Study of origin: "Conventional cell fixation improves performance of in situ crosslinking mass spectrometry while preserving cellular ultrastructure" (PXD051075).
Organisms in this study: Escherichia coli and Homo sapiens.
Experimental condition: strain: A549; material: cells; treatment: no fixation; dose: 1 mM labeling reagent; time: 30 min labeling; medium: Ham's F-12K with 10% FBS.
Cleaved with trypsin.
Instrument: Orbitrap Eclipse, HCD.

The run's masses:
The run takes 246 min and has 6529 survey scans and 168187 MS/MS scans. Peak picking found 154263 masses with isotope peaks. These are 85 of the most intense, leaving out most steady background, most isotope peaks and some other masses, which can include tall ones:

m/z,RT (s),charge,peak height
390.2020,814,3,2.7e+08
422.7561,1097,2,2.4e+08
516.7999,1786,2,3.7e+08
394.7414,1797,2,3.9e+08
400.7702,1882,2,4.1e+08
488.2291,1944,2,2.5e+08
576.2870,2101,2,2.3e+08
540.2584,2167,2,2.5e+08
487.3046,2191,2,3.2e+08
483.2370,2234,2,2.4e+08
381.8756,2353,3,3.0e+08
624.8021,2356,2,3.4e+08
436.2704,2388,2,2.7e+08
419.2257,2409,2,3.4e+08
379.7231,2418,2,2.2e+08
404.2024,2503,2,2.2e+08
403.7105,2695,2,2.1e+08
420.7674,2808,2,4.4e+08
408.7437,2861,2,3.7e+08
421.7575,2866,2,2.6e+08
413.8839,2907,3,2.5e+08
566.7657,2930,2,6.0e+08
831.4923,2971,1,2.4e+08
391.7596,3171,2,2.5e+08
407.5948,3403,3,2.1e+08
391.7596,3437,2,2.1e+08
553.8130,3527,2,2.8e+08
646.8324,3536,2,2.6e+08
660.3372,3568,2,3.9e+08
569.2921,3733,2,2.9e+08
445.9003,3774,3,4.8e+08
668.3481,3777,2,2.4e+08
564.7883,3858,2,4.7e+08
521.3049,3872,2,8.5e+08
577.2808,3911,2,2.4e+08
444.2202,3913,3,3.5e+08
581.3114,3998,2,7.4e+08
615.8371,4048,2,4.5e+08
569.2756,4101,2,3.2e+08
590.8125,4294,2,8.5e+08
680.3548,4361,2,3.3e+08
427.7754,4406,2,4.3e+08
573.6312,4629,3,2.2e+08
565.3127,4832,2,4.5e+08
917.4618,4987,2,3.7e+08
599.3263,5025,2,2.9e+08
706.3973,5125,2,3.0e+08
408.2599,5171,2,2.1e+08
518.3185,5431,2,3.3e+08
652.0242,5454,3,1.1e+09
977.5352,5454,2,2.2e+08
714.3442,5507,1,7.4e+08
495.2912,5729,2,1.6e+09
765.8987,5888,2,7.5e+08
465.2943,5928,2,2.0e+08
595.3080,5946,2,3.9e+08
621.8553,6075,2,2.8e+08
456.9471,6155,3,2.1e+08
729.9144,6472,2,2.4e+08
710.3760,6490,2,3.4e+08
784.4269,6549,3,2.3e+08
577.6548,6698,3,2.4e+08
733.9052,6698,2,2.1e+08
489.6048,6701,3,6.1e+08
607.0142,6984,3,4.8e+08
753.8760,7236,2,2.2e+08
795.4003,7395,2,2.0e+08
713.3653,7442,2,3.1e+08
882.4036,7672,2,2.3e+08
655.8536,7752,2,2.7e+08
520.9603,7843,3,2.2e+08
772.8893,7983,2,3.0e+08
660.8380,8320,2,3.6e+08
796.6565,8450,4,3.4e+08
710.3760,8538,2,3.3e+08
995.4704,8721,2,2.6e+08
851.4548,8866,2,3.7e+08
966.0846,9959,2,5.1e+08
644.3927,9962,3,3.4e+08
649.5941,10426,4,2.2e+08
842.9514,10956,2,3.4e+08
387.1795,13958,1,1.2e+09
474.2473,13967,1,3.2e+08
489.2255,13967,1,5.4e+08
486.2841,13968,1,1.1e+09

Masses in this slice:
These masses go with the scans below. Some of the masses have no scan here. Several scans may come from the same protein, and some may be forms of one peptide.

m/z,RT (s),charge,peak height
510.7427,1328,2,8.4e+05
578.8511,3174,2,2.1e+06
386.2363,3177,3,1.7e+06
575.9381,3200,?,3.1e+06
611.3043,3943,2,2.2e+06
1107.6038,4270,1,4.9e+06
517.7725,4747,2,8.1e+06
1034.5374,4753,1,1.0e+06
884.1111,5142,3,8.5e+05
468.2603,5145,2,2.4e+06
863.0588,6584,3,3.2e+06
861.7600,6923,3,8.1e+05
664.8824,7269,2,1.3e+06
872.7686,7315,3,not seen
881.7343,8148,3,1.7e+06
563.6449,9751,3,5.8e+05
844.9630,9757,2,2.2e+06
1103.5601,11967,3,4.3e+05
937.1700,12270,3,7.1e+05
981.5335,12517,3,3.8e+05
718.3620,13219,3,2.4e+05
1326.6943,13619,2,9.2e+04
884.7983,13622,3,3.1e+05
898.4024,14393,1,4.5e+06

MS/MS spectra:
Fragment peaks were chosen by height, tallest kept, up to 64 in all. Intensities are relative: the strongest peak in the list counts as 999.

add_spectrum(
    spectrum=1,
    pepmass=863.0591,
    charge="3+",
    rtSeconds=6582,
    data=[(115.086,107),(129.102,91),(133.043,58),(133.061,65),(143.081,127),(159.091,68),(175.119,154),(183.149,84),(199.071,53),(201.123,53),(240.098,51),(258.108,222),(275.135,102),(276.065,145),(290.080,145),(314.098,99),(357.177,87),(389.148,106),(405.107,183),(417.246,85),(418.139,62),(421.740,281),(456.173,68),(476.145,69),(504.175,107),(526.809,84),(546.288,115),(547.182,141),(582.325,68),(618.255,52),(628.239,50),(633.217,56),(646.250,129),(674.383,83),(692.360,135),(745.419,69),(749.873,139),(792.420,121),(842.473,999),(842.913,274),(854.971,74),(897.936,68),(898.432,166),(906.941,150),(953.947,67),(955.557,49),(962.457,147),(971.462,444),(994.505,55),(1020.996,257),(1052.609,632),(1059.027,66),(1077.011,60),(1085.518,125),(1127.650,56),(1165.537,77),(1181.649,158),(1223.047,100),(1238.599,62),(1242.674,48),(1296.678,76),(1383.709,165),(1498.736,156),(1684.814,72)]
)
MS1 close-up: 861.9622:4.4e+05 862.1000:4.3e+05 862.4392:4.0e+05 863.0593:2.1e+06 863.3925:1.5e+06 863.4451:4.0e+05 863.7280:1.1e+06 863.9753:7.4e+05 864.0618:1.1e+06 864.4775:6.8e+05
Putative peptide: AADC(cam)EVEQWDSDEPIPAKELER
Confidence: 0.99
From: Glyoxylate reductase/hydroxypyruvate reductase (GRHPR, Q9UBQ7)
Ions assigned:
  115.086 a2
  133.043 C(cam) immonium
  143.081 b2
  159.091 W immonium
  175.119 y1
  240.098 b3-H2O
  258.108 b3
  276.065 int. DC(cam)
  290.080 int. C(cam)E
  357.177 int. VEQ
  389.148 int. C(cam)EV
  405.107 int. DC(cam)E
  417.246 y3
  418.139 b4
  421.740 y7²⁺
  476.145 int. ADC(cam)E
  504.175 int. DC(cam)EV
  526.809 y9²⁺
  546.288 y4
  547.182 b5
  582.325 y10-H2O²⁺
  618.255 a6
  628.239 b6-H2O
  646.250 b6
  674.383 y5
  692.360 y12²⁺
  745.419 y6
  749.873 y13²⁺
  842.473 y7
  842.913 y14²⁺
  897.936 y15-H2O²⁺
  898.432 y15-NH3²⁺
  906.941 y15²⁺
  955.557 y8
  962.457 y16-H2O²⁺
  971.462 y16²⁺
  1020.996 y17²⁺
  1052.609 y9
  1077.011 y18-NH3²⁺
  1085.518 y18²⁺
  1165.537 y19²⁺
  1181.649 y10
  1223.047 y20²⁺
  1296.678 y11
  1383.709 y12
  1498.736 y13
  1684.814 y14

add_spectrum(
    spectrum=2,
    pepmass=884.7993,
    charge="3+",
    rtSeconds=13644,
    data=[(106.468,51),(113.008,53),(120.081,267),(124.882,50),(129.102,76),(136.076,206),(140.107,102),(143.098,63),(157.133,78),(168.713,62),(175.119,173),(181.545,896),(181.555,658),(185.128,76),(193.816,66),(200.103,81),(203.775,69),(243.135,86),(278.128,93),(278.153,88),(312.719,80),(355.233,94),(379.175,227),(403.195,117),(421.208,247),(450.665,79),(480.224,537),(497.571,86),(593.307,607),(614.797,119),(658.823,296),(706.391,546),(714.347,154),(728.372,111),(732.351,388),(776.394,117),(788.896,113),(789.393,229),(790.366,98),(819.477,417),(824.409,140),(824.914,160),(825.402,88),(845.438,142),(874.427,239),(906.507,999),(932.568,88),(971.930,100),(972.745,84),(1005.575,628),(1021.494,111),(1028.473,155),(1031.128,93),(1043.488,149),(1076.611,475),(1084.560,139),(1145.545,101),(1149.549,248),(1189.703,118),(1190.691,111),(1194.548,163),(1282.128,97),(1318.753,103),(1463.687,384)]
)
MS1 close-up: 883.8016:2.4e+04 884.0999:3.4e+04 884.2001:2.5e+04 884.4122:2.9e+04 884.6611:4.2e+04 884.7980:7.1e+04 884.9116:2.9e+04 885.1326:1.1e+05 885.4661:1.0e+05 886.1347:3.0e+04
Putative peptide: VGYTPDVLTDTTAELAVSLLLTTCR
Confidence: 0.99
From: Glyoxylate reductase/hydroxypyruvate reductase (GRHPR, Q9UBQ7)
Ions assigned:
  129.102 a2
  136.076 Y immonium
  157.133 int. LA-CO
  175.119 y1
  185.128 int. LA
  243.135 int. EL
  278.128 y2
  379.175 y3
  403.195 b4-H2O
  421.208 b4
  480.224 y4
  593.307 y5
  706.391 y6
  714.347 b7-H2O
  732.351 b7
  819.477 y7
  845.438 b8
  906.507 y8
  1005.575 y9
  1076.611 y10
  1189.703 y11
  1463.687 b14

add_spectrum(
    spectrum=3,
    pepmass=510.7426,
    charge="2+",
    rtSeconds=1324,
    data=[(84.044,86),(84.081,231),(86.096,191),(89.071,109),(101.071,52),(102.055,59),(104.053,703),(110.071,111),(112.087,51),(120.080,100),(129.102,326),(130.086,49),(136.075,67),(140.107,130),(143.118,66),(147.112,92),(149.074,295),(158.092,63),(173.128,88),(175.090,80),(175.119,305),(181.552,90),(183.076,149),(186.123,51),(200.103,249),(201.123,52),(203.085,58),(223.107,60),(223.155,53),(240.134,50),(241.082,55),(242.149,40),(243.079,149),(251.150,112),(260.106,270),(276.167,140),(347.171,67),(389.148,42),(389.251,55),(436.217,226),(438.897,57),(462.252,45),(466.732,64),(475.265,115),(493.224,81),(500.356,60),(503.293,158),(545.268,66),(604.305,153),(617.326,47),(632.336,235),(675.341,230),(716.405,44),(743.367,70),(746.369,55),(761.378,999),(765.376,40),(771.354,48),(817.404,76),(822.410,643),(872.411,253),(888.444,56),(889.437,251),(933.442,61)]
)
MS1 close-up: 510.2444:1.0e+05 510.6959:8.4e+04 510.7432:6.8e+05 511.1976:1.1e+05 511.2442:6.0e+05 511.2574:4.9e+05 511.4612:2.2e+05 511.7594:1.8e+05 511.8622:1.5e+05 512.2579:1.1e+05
Putative peptide: MQEENITR
Confidence: 0.95
From: DNA-directed RNA polymerases I, II, and III subunit RPABC1 (POLR2E, P19388)
Ions assigned:
  84.044 E-H2O immonium
  86.096 L/I immonium
  101.071 Q immonium
  102.055 E immonium
  104.053 M immonium
  112.087 R-NH3 immonium
  158.092 y1-NH3
  175.119 y1
  243.079 b2-NH3
  260.106 b2
  276.167 y2
  389.148 b3
  389.251 y3
  436.217 y7-H2O²⁺
  503.293 y4
  632.336 y5
  743.367 y6-H2O
  761.378 y6
  872.411 y7-NH3
  889.437 y7

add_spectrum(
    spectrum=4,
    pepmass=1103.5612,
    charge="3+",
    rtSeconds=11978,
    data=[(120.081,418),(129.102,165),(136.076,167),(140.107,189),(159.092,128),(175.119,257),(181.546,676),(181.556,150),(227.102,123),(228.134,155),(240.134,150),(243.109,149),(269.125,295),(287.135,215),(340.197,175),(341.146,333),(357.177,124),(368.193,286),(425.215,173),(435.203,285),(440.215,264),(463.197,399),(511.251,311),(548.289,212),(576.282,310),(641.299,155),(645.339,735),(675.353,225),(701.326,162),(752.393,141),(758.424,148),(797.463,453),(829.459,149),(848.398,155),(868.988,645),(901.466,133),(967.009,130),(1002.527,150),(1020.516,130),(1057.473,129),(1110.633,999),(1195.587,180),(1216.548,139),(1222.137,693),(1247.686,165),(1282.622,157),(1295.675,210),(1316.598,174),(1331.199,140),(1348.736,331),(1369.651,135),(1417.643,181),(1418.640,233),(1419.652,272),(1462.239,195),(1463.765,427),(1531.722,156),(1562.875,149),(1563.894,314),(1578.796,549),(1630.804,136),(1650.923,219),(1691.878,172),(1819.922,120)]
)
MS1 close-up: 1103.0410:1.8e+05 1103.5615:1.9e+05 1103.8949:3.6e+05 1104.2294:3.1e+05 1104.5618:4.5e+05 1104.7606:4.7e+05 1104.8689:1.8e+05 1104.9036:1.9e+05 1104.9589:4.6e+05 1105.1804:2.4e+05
Putative peptide: GAGTVFDAFPDQVAIQLN(deam)DTHPALAIPELMR
Confidence: 0.99
From: Glycogen phosphorylase, liver form (PYGL, P06737)
Ions assigned:
  120.081 F immonium
  175.119 y1
  227.102 int. PE
  228.134 int. QV
  269.125 b4-H2O
  287.135 b4
  341.146 int. PDQ
  357.177 int. QLN(deam)
  368.193 b5-H2O
  440.215 int. PDQV
  511.251 int. PDQVA
  548.289 y4
  645.339 y5
  701.326 b8-H2O
  758.424 y6
  829.459 y7
  848.398 b9-H2O
  901.466 y16-H2O²⁺
  967.009 y17²⁺
  1002.527 y18²⁺
  1110.633 y10
  1222.137 y22²⁺
  1247.686 y11
  1295.675 y23²⁺
  1331.199 y24²⁺
  1348.736 y12
  1462.239 y26²⁺
  1463.765 y13
  1578.796 y14
  1691.878 y15
  1819.922 y16

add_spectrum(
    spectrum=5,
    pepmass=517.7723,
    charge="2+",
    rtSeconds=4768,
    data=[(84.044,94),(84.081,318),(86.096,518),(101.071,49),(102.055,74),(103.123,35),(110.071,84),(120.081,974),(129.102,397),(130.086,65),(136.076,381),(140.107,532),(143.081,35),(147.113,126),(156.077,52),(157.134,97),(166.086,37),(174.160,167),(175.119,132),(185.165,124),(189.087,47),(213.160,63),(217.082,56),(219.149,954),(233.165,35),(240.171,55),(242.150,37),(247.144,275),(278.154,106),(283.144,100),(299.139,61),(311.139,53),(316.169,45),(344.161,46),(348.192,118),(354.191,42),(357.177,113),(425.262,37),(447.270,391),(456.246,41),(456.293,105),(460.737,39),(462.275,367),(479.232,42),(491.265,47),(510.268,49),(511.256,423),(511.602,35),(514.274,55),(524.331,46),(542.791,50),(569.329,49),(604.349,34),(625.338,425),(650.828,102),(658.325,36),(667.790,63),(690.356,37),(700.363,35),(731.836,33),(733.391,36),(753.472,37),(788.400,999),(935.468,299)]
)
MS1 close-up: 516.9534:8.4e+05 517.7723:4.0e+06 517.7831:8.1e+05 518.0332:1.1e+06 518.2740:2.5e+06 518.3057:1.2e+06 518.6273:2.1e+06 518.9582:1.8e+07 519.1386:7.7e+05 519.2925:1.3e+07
Putative peptide: VFYYK(prop)MK
Confidence: 0.90
From: 14-3-3 protein epsilon (YWHAE, P62258)
Ions assigned:
  84.081 K-NH3 immonium
  120.081 F immonium
  129.102 y1-H2O
  130.086 y1-NH3
  136.076 Y immonium
  147.113 y1
  219.149 a2
  247.144 b2
  278.154 y2
  283.144 int. FY-CO
  311.139 int. FY
  316.169 int. K(prop)M
  348.192 int. YK(prop)
  462.275 y3
  479.232 int. YK(prop)M
  511.256 int. YYK(prop)
  625.338 y4
  658.325 int. FYYK(prop)
  788.400 y5
  935.468 y6

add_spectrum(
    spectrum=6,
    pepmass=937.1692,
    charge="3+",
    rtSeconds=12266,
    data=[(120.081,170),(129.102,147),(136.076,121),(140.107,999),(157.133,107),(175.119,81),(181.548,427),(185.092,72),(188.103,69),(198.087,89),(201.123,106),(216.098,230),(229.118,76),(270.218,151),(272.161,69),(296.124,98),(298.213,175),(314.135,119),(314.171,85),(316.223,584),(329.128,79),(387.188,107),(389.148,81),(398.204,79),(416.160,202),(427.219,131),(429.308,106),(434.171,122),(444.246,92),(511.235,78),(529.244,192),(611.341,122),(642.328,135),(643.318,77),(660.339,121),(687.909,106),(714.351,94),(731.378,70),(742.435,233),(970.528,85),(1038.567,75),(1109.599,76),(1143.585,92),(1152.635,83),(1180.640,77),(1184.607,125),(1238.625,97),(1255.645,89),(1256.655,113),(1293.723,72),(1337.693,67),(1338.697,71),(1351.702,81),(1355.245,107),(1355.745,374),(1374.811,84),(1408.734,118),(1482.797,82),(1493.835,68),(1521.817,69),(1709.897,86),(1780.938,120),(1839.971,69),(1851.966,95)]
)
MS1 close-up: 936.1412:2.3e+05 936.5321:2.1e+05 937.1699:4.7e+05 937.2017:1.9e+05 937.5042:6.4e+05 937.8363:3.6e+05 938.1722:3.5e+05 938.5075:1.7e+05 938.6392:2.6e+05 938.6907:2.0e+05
Putative peptide: NTMSLLAANNLLAGLRGEPMPSELK(prop)L
Confidence: 0.40
From: Glyoxylate reductase/hydroxypyruvate reductase (GRHPR, Q9UBQ7), if the peptide is right
Ions assigned:
  188.103 a2
  198.087 b2-H2O
  216.098 b2
  296.124 int. PSE-H2O
  298.213 y2-H2O
  314.135 int. PSE
  316.223 y2
  329.128 b3-H2O
  416.160 b4-H2O
  427.219 int. PSEL
  429.308 y3
  434.171 b4
  529.244 b5-H2O
  611.341 int. PSELK(prop)
  642.328 b6-H2O
  643.318 b6-NH3
  660.339 b6
  714.351 b7-NH3
  731.378 b7
  742.435 y6
  970.528 y8
  1143.585 b11
  1482.797 y13
  1839.971 b18

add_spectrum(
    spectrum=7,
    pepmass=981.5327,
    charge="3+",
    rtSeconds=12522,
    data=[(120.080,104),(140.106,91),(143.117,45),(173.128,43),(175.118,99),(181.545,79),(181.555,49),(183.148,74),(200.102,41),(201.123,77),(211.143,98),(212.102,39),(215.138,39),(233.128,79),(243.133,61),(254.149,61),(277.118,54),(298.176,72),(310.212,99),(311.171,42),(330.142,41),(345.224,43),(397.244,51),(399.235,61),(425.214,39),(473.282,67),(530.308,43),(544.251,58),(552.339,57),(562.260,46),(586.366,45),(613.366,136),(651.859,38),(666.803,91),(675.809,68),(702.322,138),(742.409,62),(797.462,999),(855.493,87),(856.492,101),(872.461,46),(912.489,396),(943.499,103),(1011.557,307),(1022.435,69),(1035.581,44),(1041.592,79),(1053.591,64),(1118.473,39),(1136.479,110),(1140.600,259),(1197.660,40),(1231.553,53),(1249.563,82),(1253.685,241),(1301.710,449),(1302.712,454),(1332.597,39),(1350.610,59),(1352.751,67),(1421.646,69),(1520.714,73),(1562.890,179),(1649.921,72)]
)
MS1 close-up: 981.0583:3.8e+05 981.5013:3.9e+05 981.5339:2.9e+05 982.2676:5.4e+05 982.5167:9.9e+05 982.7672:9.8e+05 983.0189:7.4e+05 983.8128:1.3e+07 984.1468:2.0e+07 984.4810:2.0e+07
Putative peptide: VLK(prop)NNIDSIFEVGGVPYSVLEPVLER
Confidence: 0.25
From: Elongin-A (ELOA, Q14241), if the peptide is right
Ions assigned:
  120.080 F immonium
  175.118 y1
  399.235 y3-H2O
  613.366 y5
  742.409 y6
  855.493 y7
  1035.581 b9-H2O
  1041.592 y9
  1053.591 b9
  1301.710 y11
  1302.712 y11 isotope

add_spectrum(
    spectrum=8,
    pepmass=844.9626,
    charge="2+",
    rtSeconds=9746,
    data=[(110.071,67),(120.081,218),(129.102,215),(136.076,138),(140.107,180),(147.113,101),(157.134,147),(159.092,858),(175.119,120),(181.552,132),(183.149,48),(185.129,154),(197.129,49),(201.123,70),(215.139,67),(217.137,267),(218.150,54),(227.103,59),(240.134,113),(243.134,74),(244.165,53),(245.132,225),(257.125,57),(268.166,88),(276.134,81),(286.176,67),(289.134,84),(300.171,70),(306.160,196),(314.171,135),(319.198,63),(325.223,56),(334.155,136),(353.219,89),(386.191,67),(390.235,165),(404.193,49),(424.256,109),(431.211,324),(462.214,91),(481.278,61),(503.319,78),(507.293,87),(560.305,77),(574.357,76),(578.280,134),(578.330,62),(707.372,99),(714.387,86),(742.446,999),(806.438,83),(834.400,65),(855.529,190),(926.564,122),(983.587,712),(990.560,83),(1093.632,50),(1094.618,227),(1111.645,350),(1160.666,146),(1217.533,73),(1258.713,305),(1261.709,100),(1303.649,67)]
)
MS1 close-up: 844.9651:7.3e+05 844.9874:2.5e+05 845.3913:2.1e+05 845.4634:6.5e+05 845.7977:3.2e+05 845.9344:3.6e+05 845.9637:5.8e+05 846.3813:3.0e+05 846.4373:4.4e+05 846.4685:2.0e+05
Putative peptide: MLWFQGAIPAAIATAK
Confidence: 0.99
From: UBX domain-containing protein 4 (UBXN4, Q92575)
Ions assigned:
  120.081 F immonium
  129.102 y1-H2O
  147.113 y1
  157.134 int. AI-CO
  159.092 W immonium
  185.129 int. AI
  201.123 y2-NH3
  217.137 a2
  218.150 y2
  240.134 int. PAA
  245.132 b2
  257.125 int. QGA
  268.166 int. IAT-H2O
  276.134 int. FQ
  286.176 int. IAT
  300.171 int. LW
  306.160 int. WF-CO
  319.198 y3
  334.155 int. WF
  353.219 int. AIPA
  390.235 y4
  404.193 int. FQGA
  424.256 int. PAAIA
  431.211 b3
  462.214 int. WFQ
  503.319 y5
  574.357 y6
  578.280 b4
  714.387 y14-NH3²⁺
  742.446 y8
  834.400 b7
  855.529 y9
  926.564 y10
  983.587 y11
  1093.632 y12-H2O
  1094.618 y12-NH3
  1111.645 y12
  1258.713 y13

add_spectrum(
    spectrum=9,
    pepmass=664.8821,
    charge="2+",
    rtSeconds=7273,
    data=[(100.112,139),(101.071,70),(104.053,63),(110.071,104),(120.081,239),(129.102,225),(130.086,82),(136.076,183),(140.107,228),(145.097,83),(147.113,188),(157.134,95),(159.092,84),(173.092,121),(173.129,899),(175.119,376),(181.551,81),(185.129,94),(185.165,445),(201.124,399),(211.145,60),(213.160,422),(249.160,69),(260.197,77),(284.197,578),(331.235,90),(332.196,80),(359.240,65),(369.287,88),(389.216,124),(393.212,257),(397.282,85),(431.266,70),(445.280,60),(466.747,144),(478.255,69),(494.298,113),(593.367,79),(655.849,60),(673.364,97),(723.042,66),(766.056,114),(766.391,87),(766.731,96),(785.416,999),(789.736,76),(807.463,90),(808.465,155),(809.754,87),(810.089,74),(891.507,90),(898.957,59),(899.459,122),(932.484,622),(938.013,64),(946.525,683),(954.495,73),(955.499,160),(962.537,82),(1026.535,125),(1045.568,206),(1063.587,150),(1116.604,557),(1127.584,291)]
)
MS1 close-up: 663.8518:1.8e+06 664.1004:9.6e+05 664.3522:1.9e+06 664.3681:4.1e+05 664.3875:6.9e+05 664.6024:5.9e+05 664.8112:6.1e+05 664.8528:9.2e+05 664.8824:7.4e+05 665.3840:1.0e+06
Putative peptide: IVALFPK(prop)DVDR
Confidence: 0.90
From: Glycogen phosphorylase, liver form (PYGL, P06737)
Ions assigned:
  120.081 F immonium
  157.134 int. AL-CO
  175.119 y1
  185.129 int. AL
  185.165 a2
  213.160 b2
  284.197 b3
  332.196 int. ALF
  369.287 a4
  389.216 y3
  393.212 y6²⁺
  397.282 b4
  431.266 int. VALF
  466.747 y7²⁺
  785.416 y6
  932.484 y7
  1045.568 y8
  1116.604 y9

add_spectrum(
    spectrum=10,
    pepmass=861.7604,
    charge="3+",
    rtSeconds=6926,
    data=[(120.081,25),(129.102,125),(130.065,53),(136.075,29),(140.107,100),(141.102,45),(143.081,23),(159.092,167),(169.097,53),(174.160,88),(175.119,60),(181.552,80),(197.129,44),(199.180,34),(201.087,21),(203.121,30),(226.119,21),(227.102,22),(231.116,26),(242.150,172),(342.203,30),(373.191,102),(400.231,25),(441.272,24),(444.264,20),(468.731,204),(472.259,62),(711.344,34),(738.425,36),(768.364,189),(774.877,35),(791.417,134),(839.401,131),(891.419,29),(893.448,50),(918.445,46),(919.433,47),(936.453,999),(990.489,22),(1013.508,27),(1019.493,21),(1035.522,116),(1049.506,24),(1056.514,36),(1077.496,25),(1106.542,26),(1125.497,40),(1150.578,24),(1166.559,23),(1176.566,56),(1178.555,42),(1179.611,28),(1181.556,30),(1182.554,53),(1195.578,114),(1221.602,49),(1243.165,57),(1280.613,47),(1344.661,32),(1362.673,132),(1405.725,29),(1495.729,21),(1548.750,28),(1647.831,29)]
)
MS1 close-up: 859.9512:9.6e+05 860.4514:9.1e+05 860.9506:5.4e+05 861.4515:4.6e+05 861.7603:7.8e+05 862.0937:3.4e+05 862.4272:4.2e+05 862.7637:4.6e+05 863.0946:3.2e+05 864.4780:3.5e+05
Putative peptide: AAVMVYDDANKK(prop)WVPAGGSTGFSR
Confidence: 0.90
From: Protein enabled homolog (ENAH, Q8N8S7)
Ions assigned:
  120.081 F immonium
  136.075 Y immonium
  141.102 int. PA-CO
  143.081 b2
  159.092 W immonium
  169.097 int. PA
  175.119 y1
  197.129 int. VP
  203.121 int. VM-CO
  226.119 int. PAG
  231.116 int. VM
  242.150 b3
  373.191 b4
  444.264 a5
  468.731 y10²⁺
  472.259 b5
  711.344 y7
  768.364 y8
  774.877 b13²⁺
  839.401 y9
  918.445 y10-H2O
  919.433 y10-NH3
  936.453 y10
  1035.522 y11
  1056.514 y19²⁺
  1178.555 b11
  1221.602 y12
  1344.661 b12-H2O
  1362.673 b12
  1405.725 y13
  1548.750 b13
  1647.831 b14

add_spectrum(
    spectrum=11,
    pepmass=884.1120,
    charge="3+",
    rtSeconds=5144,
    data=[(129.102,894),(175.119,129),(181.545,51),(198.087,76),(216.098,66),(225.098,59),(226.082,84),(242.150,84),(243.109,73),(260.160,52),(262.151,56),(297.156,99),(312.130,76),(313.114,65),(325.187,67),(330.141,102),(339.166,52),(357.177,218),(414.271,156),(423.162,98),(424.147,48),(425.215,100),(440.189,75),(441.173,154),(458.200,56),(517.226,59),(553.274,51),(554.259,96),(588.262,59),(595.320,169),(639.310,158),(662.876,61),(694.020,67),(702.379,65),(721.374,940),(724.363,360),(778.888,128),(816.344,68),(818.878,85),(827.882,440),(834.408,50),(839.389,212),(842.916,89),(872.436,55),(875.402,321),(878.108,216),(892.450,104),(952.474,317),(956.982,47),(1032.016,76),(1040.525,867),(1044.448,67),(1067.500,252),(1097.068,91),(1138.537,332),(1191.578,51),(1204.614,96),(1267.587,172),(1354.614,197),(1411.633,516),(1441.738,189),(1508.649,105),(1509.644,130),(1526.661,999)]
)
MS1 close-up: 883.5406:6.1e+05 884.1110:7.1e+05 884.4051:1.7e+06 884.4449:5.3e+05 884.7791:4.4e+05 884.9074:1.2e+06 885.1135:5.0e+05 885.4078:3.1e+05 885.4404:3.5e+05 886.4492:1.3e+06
Putative peptide: QNSQLPAQVQN(deam)GPSQEELEIQRR
Confidence: 0.90
From: Protein enabled homolog (ENAH, Q8N8S7)
Ions assigned:
  175.119 y1
  225.098 b2-H2O
  226.082 b2-NH3
  243.109 b2
  297.156 int. PAQ
  312.130 b3-H2O
  313.114 b3-NH3
  330.141 b3
  440.189 b4-H2O
  441.173 b4-NH3
  458.200 b4
  553.274 b5-H2O
  554.259 b5-NH3
  639.310 int. PAQVQN(deam)
  721.374 y12²⁺
  778.888 y13²⁺
  834.408 y14-NH3²⁺
  842.916 y14²⁺
  878.108 prec-H2O³⁺
  892.450 y15²⁺
  1032.016 y18-NH3²⁺
  1040.525 y18²⁺
  1097.068 y19²⁺
  1191.578 b11-H2O
  1204.614 y21²⁺
  1441.738 y12

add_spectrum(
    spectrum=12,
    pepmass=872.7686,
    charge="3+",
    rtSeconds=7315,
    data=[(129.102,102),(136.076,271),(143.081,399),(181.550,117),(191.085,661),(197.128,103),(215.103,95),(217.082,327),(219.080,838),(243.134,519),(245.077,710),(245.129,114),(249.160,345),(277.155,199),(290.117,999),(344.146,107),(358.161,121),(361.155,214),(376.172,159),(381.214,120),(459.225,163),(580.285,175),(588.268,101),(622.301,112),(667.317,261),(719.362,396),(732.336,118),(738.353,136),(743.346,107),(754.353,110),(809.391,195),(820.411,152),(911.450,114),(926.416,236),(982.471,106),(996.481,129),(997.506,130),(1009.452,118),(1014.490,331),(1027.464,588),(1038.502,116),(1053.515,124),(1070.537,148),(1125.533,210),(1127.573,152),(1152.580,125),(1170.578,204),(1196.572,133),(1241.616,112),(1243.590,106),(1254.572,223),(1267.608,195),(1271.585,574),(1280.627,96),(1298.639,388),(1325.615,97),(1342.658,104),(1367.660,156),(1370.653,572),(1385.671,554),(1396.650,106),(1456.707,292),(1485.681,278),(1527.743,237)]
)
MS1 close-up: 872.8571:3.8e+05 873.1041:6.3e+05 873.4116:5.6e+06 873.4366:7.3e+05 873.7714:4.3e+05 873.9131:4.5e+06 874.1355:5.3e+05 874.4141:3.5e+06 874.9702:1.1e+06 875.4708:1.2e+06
Putative peptide: YLAEFATGNDRK(prop)EAAENSLVAYK
Confidence: 0.35
From: 14-3-3 protein epsilon (YWHAE, P62258), if the peptide is right
Ions assigned:
  129.102 y1-H2O
  136.076 Y immonium
  249.160 a2
  277.155 b2
  381.214 y3
  459.225 b4-H2O
  1070.537 y19²⁺
  1170.578 y21²⁺

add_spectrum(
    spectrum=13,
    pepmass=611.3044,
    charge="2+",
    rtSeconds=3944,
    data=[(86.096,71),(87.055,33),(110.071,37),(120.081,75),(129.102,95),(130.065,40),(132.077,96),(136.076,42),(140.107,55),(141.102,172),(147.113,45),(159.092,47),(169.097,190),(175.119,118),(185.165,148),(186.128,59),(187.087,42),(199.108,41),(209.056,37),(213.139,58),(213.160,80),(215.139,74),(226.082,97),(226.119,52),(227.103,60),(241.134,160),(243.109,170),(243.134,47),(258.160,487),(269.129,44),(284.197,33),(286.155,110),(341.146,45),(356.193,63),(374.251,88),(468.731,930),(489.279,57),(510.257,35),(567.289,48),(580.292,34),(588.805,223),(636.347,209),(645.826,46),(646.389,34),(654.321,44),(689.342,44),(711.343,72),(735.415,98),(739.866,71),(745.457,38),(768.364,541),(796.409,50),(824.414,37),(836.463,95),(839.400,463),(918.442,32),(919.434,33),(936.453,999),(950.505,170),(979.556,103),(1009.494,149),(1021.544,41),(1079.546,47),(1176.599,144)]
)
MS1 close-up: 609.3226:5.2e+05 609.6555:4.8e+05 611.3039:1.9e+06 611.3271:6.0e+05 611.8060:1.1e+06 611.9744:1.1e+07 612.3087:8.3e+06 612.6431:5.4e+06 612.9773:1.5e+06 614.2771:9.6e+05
Relative to scan 10, the neutral mass is about 1361.67 Da lighter. Recurring here: scan 10's y1, y7, y8, y9, y10 and y10²⁺.
Putative peptide: WVPAGGSTGFSR
Confidence: 0.99
From: Protein enabled homolog (ENAH, Q8N8S7)
Ions assigned:
  120.081 F immonium
  141.102 int. PA-CO
  159.092 W immonium
  169.097 int. PA
  175.119 y1
  226.119 int. PAG
  258.160 a2
  286.155 b2
  468.731 y10²⁺
  567.289 y5
  654.321 y6
  711.343 y7
  768.364 y8
  839.400 y9
  918.442 y10-H2O
  919.434 y10-NH3
  936.453 y10
Another precursor seems to contribute: VLANNSLSFEK, 2+, precursor 611.33. Ions: y1 147.113, b2 213.160, b3 284.197, y4 510.257, y7 824.414, y9 1009.494

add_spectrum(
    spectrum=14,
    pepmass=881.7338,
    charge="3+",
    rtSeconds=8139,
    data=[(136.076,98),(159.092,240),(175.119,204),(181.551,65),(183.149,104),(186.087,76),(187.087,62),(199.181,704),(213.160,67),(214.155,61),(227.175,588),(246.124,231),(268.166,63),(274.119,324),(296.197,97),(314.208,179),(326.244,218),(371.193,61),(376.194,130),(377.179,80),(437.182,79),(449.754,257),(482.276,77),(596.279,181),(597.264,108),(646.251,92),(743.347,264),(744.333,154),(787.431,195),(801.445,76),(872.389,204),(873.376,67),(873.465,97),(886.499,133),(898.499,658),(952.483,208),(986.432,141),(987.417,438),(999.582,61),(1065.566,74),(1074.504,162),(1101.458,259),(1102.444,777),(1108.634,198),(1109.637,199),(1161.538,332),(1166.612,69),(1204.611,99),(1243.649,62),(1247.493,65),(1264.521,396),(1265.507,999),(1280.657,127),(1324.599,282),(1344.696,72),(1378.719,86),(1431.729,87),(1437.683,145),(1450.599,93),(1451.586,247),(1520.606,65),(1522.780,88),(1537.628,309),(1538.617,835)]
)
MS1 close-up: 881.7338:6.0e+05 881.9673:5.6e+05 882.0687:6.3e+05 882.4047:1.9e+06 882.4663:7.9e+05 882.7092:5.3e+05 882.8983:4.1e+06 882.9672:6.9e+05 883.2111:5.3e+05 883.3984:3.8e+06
Putative peptide: AADC(cam)EVEQWDSDEPIPAK(prop)ELER
Confidence: 0.40
From: Glyoxylate reductase/hydroxypyruvate reductase (GRHPR, Q9UBQ7), if the peptide is right
Ions assigned:
  159.092 W immonium
  175.119 y1
  449.754 y7²⁺
  646.251 b6
  801.445 y6
  898.499 y7
  1108.634 y9
  1109.637 y9 isotope

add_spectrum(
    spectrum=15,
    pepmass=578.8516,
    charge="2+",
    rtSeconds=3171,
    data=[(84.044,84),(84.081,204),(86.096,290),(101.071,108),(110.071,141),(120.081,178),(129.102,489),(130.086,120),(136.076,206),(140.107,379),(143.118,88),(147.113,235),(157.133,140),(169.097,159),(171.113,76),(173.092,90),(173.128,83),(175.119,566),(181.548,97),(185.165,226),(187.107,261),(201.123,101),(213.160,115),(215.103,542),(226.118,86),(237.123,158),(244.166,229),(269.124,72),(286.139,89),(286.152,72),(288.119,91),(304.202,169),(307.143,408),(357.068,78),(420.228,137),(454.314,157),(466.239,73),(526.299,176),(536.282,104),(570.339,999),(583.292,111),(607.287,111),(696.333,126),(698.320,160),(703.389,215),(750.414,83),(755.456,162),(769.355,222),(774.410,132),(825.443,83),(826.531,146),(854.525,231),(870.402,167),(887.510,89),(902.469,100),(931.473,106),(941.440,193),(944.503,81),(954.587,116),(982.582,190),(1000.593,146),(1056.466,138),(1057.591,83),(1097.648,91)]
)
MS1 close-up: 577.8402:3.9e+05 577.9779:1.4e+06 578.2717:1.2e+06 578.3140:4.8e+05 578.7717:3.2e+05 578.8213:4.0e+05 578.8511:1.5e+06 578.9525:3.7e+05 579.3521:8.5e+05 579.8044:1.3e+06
Putative peptide: RLK(prop)PFGVQR
Confidence: 0.90
From: Glyoxylate reductase/hydroxypyruvate reductase (GRHPR, Q9UBQ7)
Ions assigned:
  84.044 Q-NH3 immonium
  86.096 L/I immonium
  101.071 Q immonium
  120.081 F immonium
  175.119 y1
  286.152 y2-NH3
  454.314 b3
  570.339 prec-NH3²⁺
  703.389 y6
  755.456 b6
  826.531 a7
  854.525 b7
  887.510 y7
  954.587 a8
  982.582 b8
  1000.593 y8

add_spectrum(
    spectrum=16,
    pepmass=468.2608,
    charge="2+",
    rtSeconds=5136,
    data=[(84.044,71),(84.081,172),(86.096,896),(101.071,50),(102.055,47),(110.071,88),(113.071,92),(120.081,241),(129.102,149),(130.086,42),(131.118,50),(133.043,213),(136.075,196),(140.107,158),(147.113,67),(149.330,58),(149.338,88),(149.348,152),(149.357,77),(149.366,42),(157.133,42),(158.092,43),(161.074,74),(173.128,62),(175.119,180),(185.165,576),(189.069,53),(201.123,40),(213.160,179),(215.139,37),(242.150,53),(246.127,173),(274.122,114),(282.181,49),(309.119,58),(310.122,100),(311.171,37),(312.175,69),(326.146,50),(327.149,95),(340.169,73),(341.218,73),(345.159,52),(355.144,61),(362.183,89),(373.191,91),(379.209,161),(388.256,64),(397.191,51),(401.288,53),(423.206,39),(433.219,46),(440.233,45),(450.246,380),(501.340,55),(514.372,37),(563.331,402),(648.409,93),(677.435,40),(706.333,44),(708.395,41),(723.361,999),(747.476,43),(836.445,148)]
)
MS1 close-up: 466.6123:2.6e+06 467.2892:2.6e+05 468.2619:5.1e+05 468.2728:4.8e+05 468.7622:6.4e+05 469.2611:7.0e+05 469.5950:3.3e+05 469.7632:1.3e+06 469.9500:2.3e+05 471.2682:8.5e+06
Putative peptide: VLC(cam)LAGFR
Confidence: 0.99
From: Esterase OVCA2 (OVCA2, Q8WZ82)
Ions assigned:
  86.096 L/I immonium
  120.081 F immonium
  133.043 C(cam) immonium
  158.092 y1-NH3
  175.119 y1
  185.165 a2
  213.160 b2
  242.150 int. LAG
  246.127 int. LC(cam)-CO
  274.122 int. LC(cam)
  345.159 int. C(cam)LA
  362.183 y6²⁺
  373.191 b3
  379.209 y3
  433.219 y4-NH3
  450.246 y4
  563.331 y5
  706.333 y6-NH3
  723.361 y6
  836.445 y7

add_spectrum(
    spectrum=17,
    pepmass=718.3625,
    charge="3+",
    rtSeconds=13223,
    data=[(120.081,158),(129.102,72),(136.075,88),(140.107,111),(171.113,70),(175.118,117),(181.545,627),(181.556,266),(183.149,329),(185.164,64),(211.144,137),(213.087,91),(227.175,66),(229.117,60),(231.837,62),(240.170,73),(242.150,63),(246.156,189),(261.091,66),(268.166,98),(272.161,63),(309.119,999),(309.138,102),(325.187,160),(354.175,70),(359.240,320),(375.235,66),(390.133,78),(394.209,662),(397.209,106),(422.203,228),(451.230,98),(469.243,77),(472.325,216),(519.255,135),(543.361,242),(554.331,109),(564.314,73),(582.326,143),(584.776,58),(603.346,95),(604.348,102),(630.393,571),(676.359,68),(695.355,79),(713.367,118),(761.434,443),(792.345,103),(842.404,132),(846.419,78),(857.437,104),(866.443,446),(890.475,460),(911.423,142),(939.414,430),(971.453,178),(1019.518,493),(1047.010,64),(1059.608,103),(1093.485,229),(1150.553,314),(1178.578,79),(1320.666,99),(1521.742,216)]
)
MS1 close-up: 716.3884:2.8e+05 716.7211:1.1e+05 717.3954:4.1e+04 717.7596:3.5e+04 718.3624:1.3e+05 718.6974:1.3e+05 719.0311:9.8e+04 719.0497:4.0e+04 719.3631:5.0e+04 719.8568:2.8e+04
Putative peptide: GN(-nh3)GPLPLGGSGLMEEMSALLAR
Confidence: 0.70
From: Protein enabled homolog (ENAH, Q8N8S7), if the peptide is right
Ions assigned:
  171.113 int. LG
  175.118 y1
  183.149 int. PL-CO
  211.144 int. PL
  227.175 int. LL
  246.156 y2
  261.091 int. ME
  268.166 int. GPL
  272.161 int. SAL
  309.119 b4
  325.187 int. PLGG
  359.240 y3
  390.133 int. MEE
  394.209 a5
  422.203 b5
  469.243 int. PLGGSG
  472.325 y4
  519.255 b6
  543.361 y5
  630.393 y6
  761.434 y7
  857.437 y17-H2O²⁺
  866.443 y17²⁺
  890.475 y8
  1019.518 y9
  1150.553 y10
  1320.666 y12
  1521.742 y15

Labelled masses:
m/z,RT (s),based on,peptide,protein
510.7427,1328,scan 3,MQEENITR,POLR2E
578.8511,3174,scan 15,RLK(prop)PFGVQR,GRHPR
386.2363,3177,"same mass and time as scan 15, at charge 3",RLK(prop)PFGVQR,GRHPR
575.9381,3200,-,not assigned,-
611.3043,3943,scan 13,WVPAGGSTGFSR,ENAH
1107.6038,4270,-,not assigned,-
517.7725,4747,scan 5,VFYYK(prop)MK,YWHAE
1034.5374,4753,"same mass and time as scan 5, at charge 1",VFYYK(prop)MK,YWHAE
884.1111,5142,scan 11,QNSQLPAQVQN(deam)GPSQEELEIQRR,ENAH
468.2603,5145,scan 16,VLC(cam)LAGFR,OVCA2
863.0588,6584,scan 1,AADC(cam)EVEQWDSDEPIPAKELER,GRHPR
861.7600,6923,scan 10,AAVMVYDDANKK(prop)WVPAGGSTGFSR,ENAH
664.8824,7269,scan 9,IVALFPK(prop)DVDR,PYGL
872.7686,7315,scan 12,YLAEFATGNDRK(prop)EAAENSLVAYK (only a guess),"YWHAE, if the peptide is right"
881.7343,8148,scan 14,AADC(cam)EVEQWDSDEPIPAK(prop)ELER (only a guess),"GRHPR, if the peptide is right"
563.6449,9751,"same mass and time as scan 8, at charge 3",MLWFQGAIPAAIATAK,UBXN4
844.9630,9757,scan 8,MLWFQGAIPAAIATAK,UBXN4
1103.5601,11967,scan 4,GAGTVFDAFPDQVAIQLN(deam)DTHPALAIPELMR,PYGL
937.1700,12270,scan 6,NTMSLLAANNLLAGLRGEPMPSELK(prop)L (only a guess),"GRHPR, if the peptide is right"
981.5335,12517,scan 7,VLK(prop)NNIDSIFEVGGVPYSVLEPVLER (only a guess),"ELOA, if the peptide is right"
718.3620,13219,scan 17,GN(-nh3)GPLPLGGSGLMEEMSALLAR (uncertain),"ENAH, if the peptide is right"
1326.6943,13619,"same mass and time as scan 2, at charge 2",VGYTPDVLTDTTAELAVSLLLTTCR,GRHPR
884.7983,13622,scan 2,VGYTPDVLTDTTAELAVSLLLTTCR,GRHPR
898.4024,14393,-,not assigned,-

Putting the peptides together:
- Scans 1, 2 and 15: 3 peptides of Glyoxylate reductase/hydroxypyruvate reductase (GRHPR, Q9UBQ7). These scans cover residues 26-47, 100-124 and 171-179 of its 328 residues. Scans 6 and 14 may belong here too.
- Scans 4 and 9: 2 peptides of Glycogen phosphorylase, liver form (PYGL, P06737). These scans cover residues 322-352 and 415-425 of its 847 residues.
- Scans 10, 11 and 13: 3 peptides of Protein enabled homolog (ENAH, Q8N8S7). These scans cover residues 11-34 and 123-145 of its 591 residues. Scan 17 may belong here too.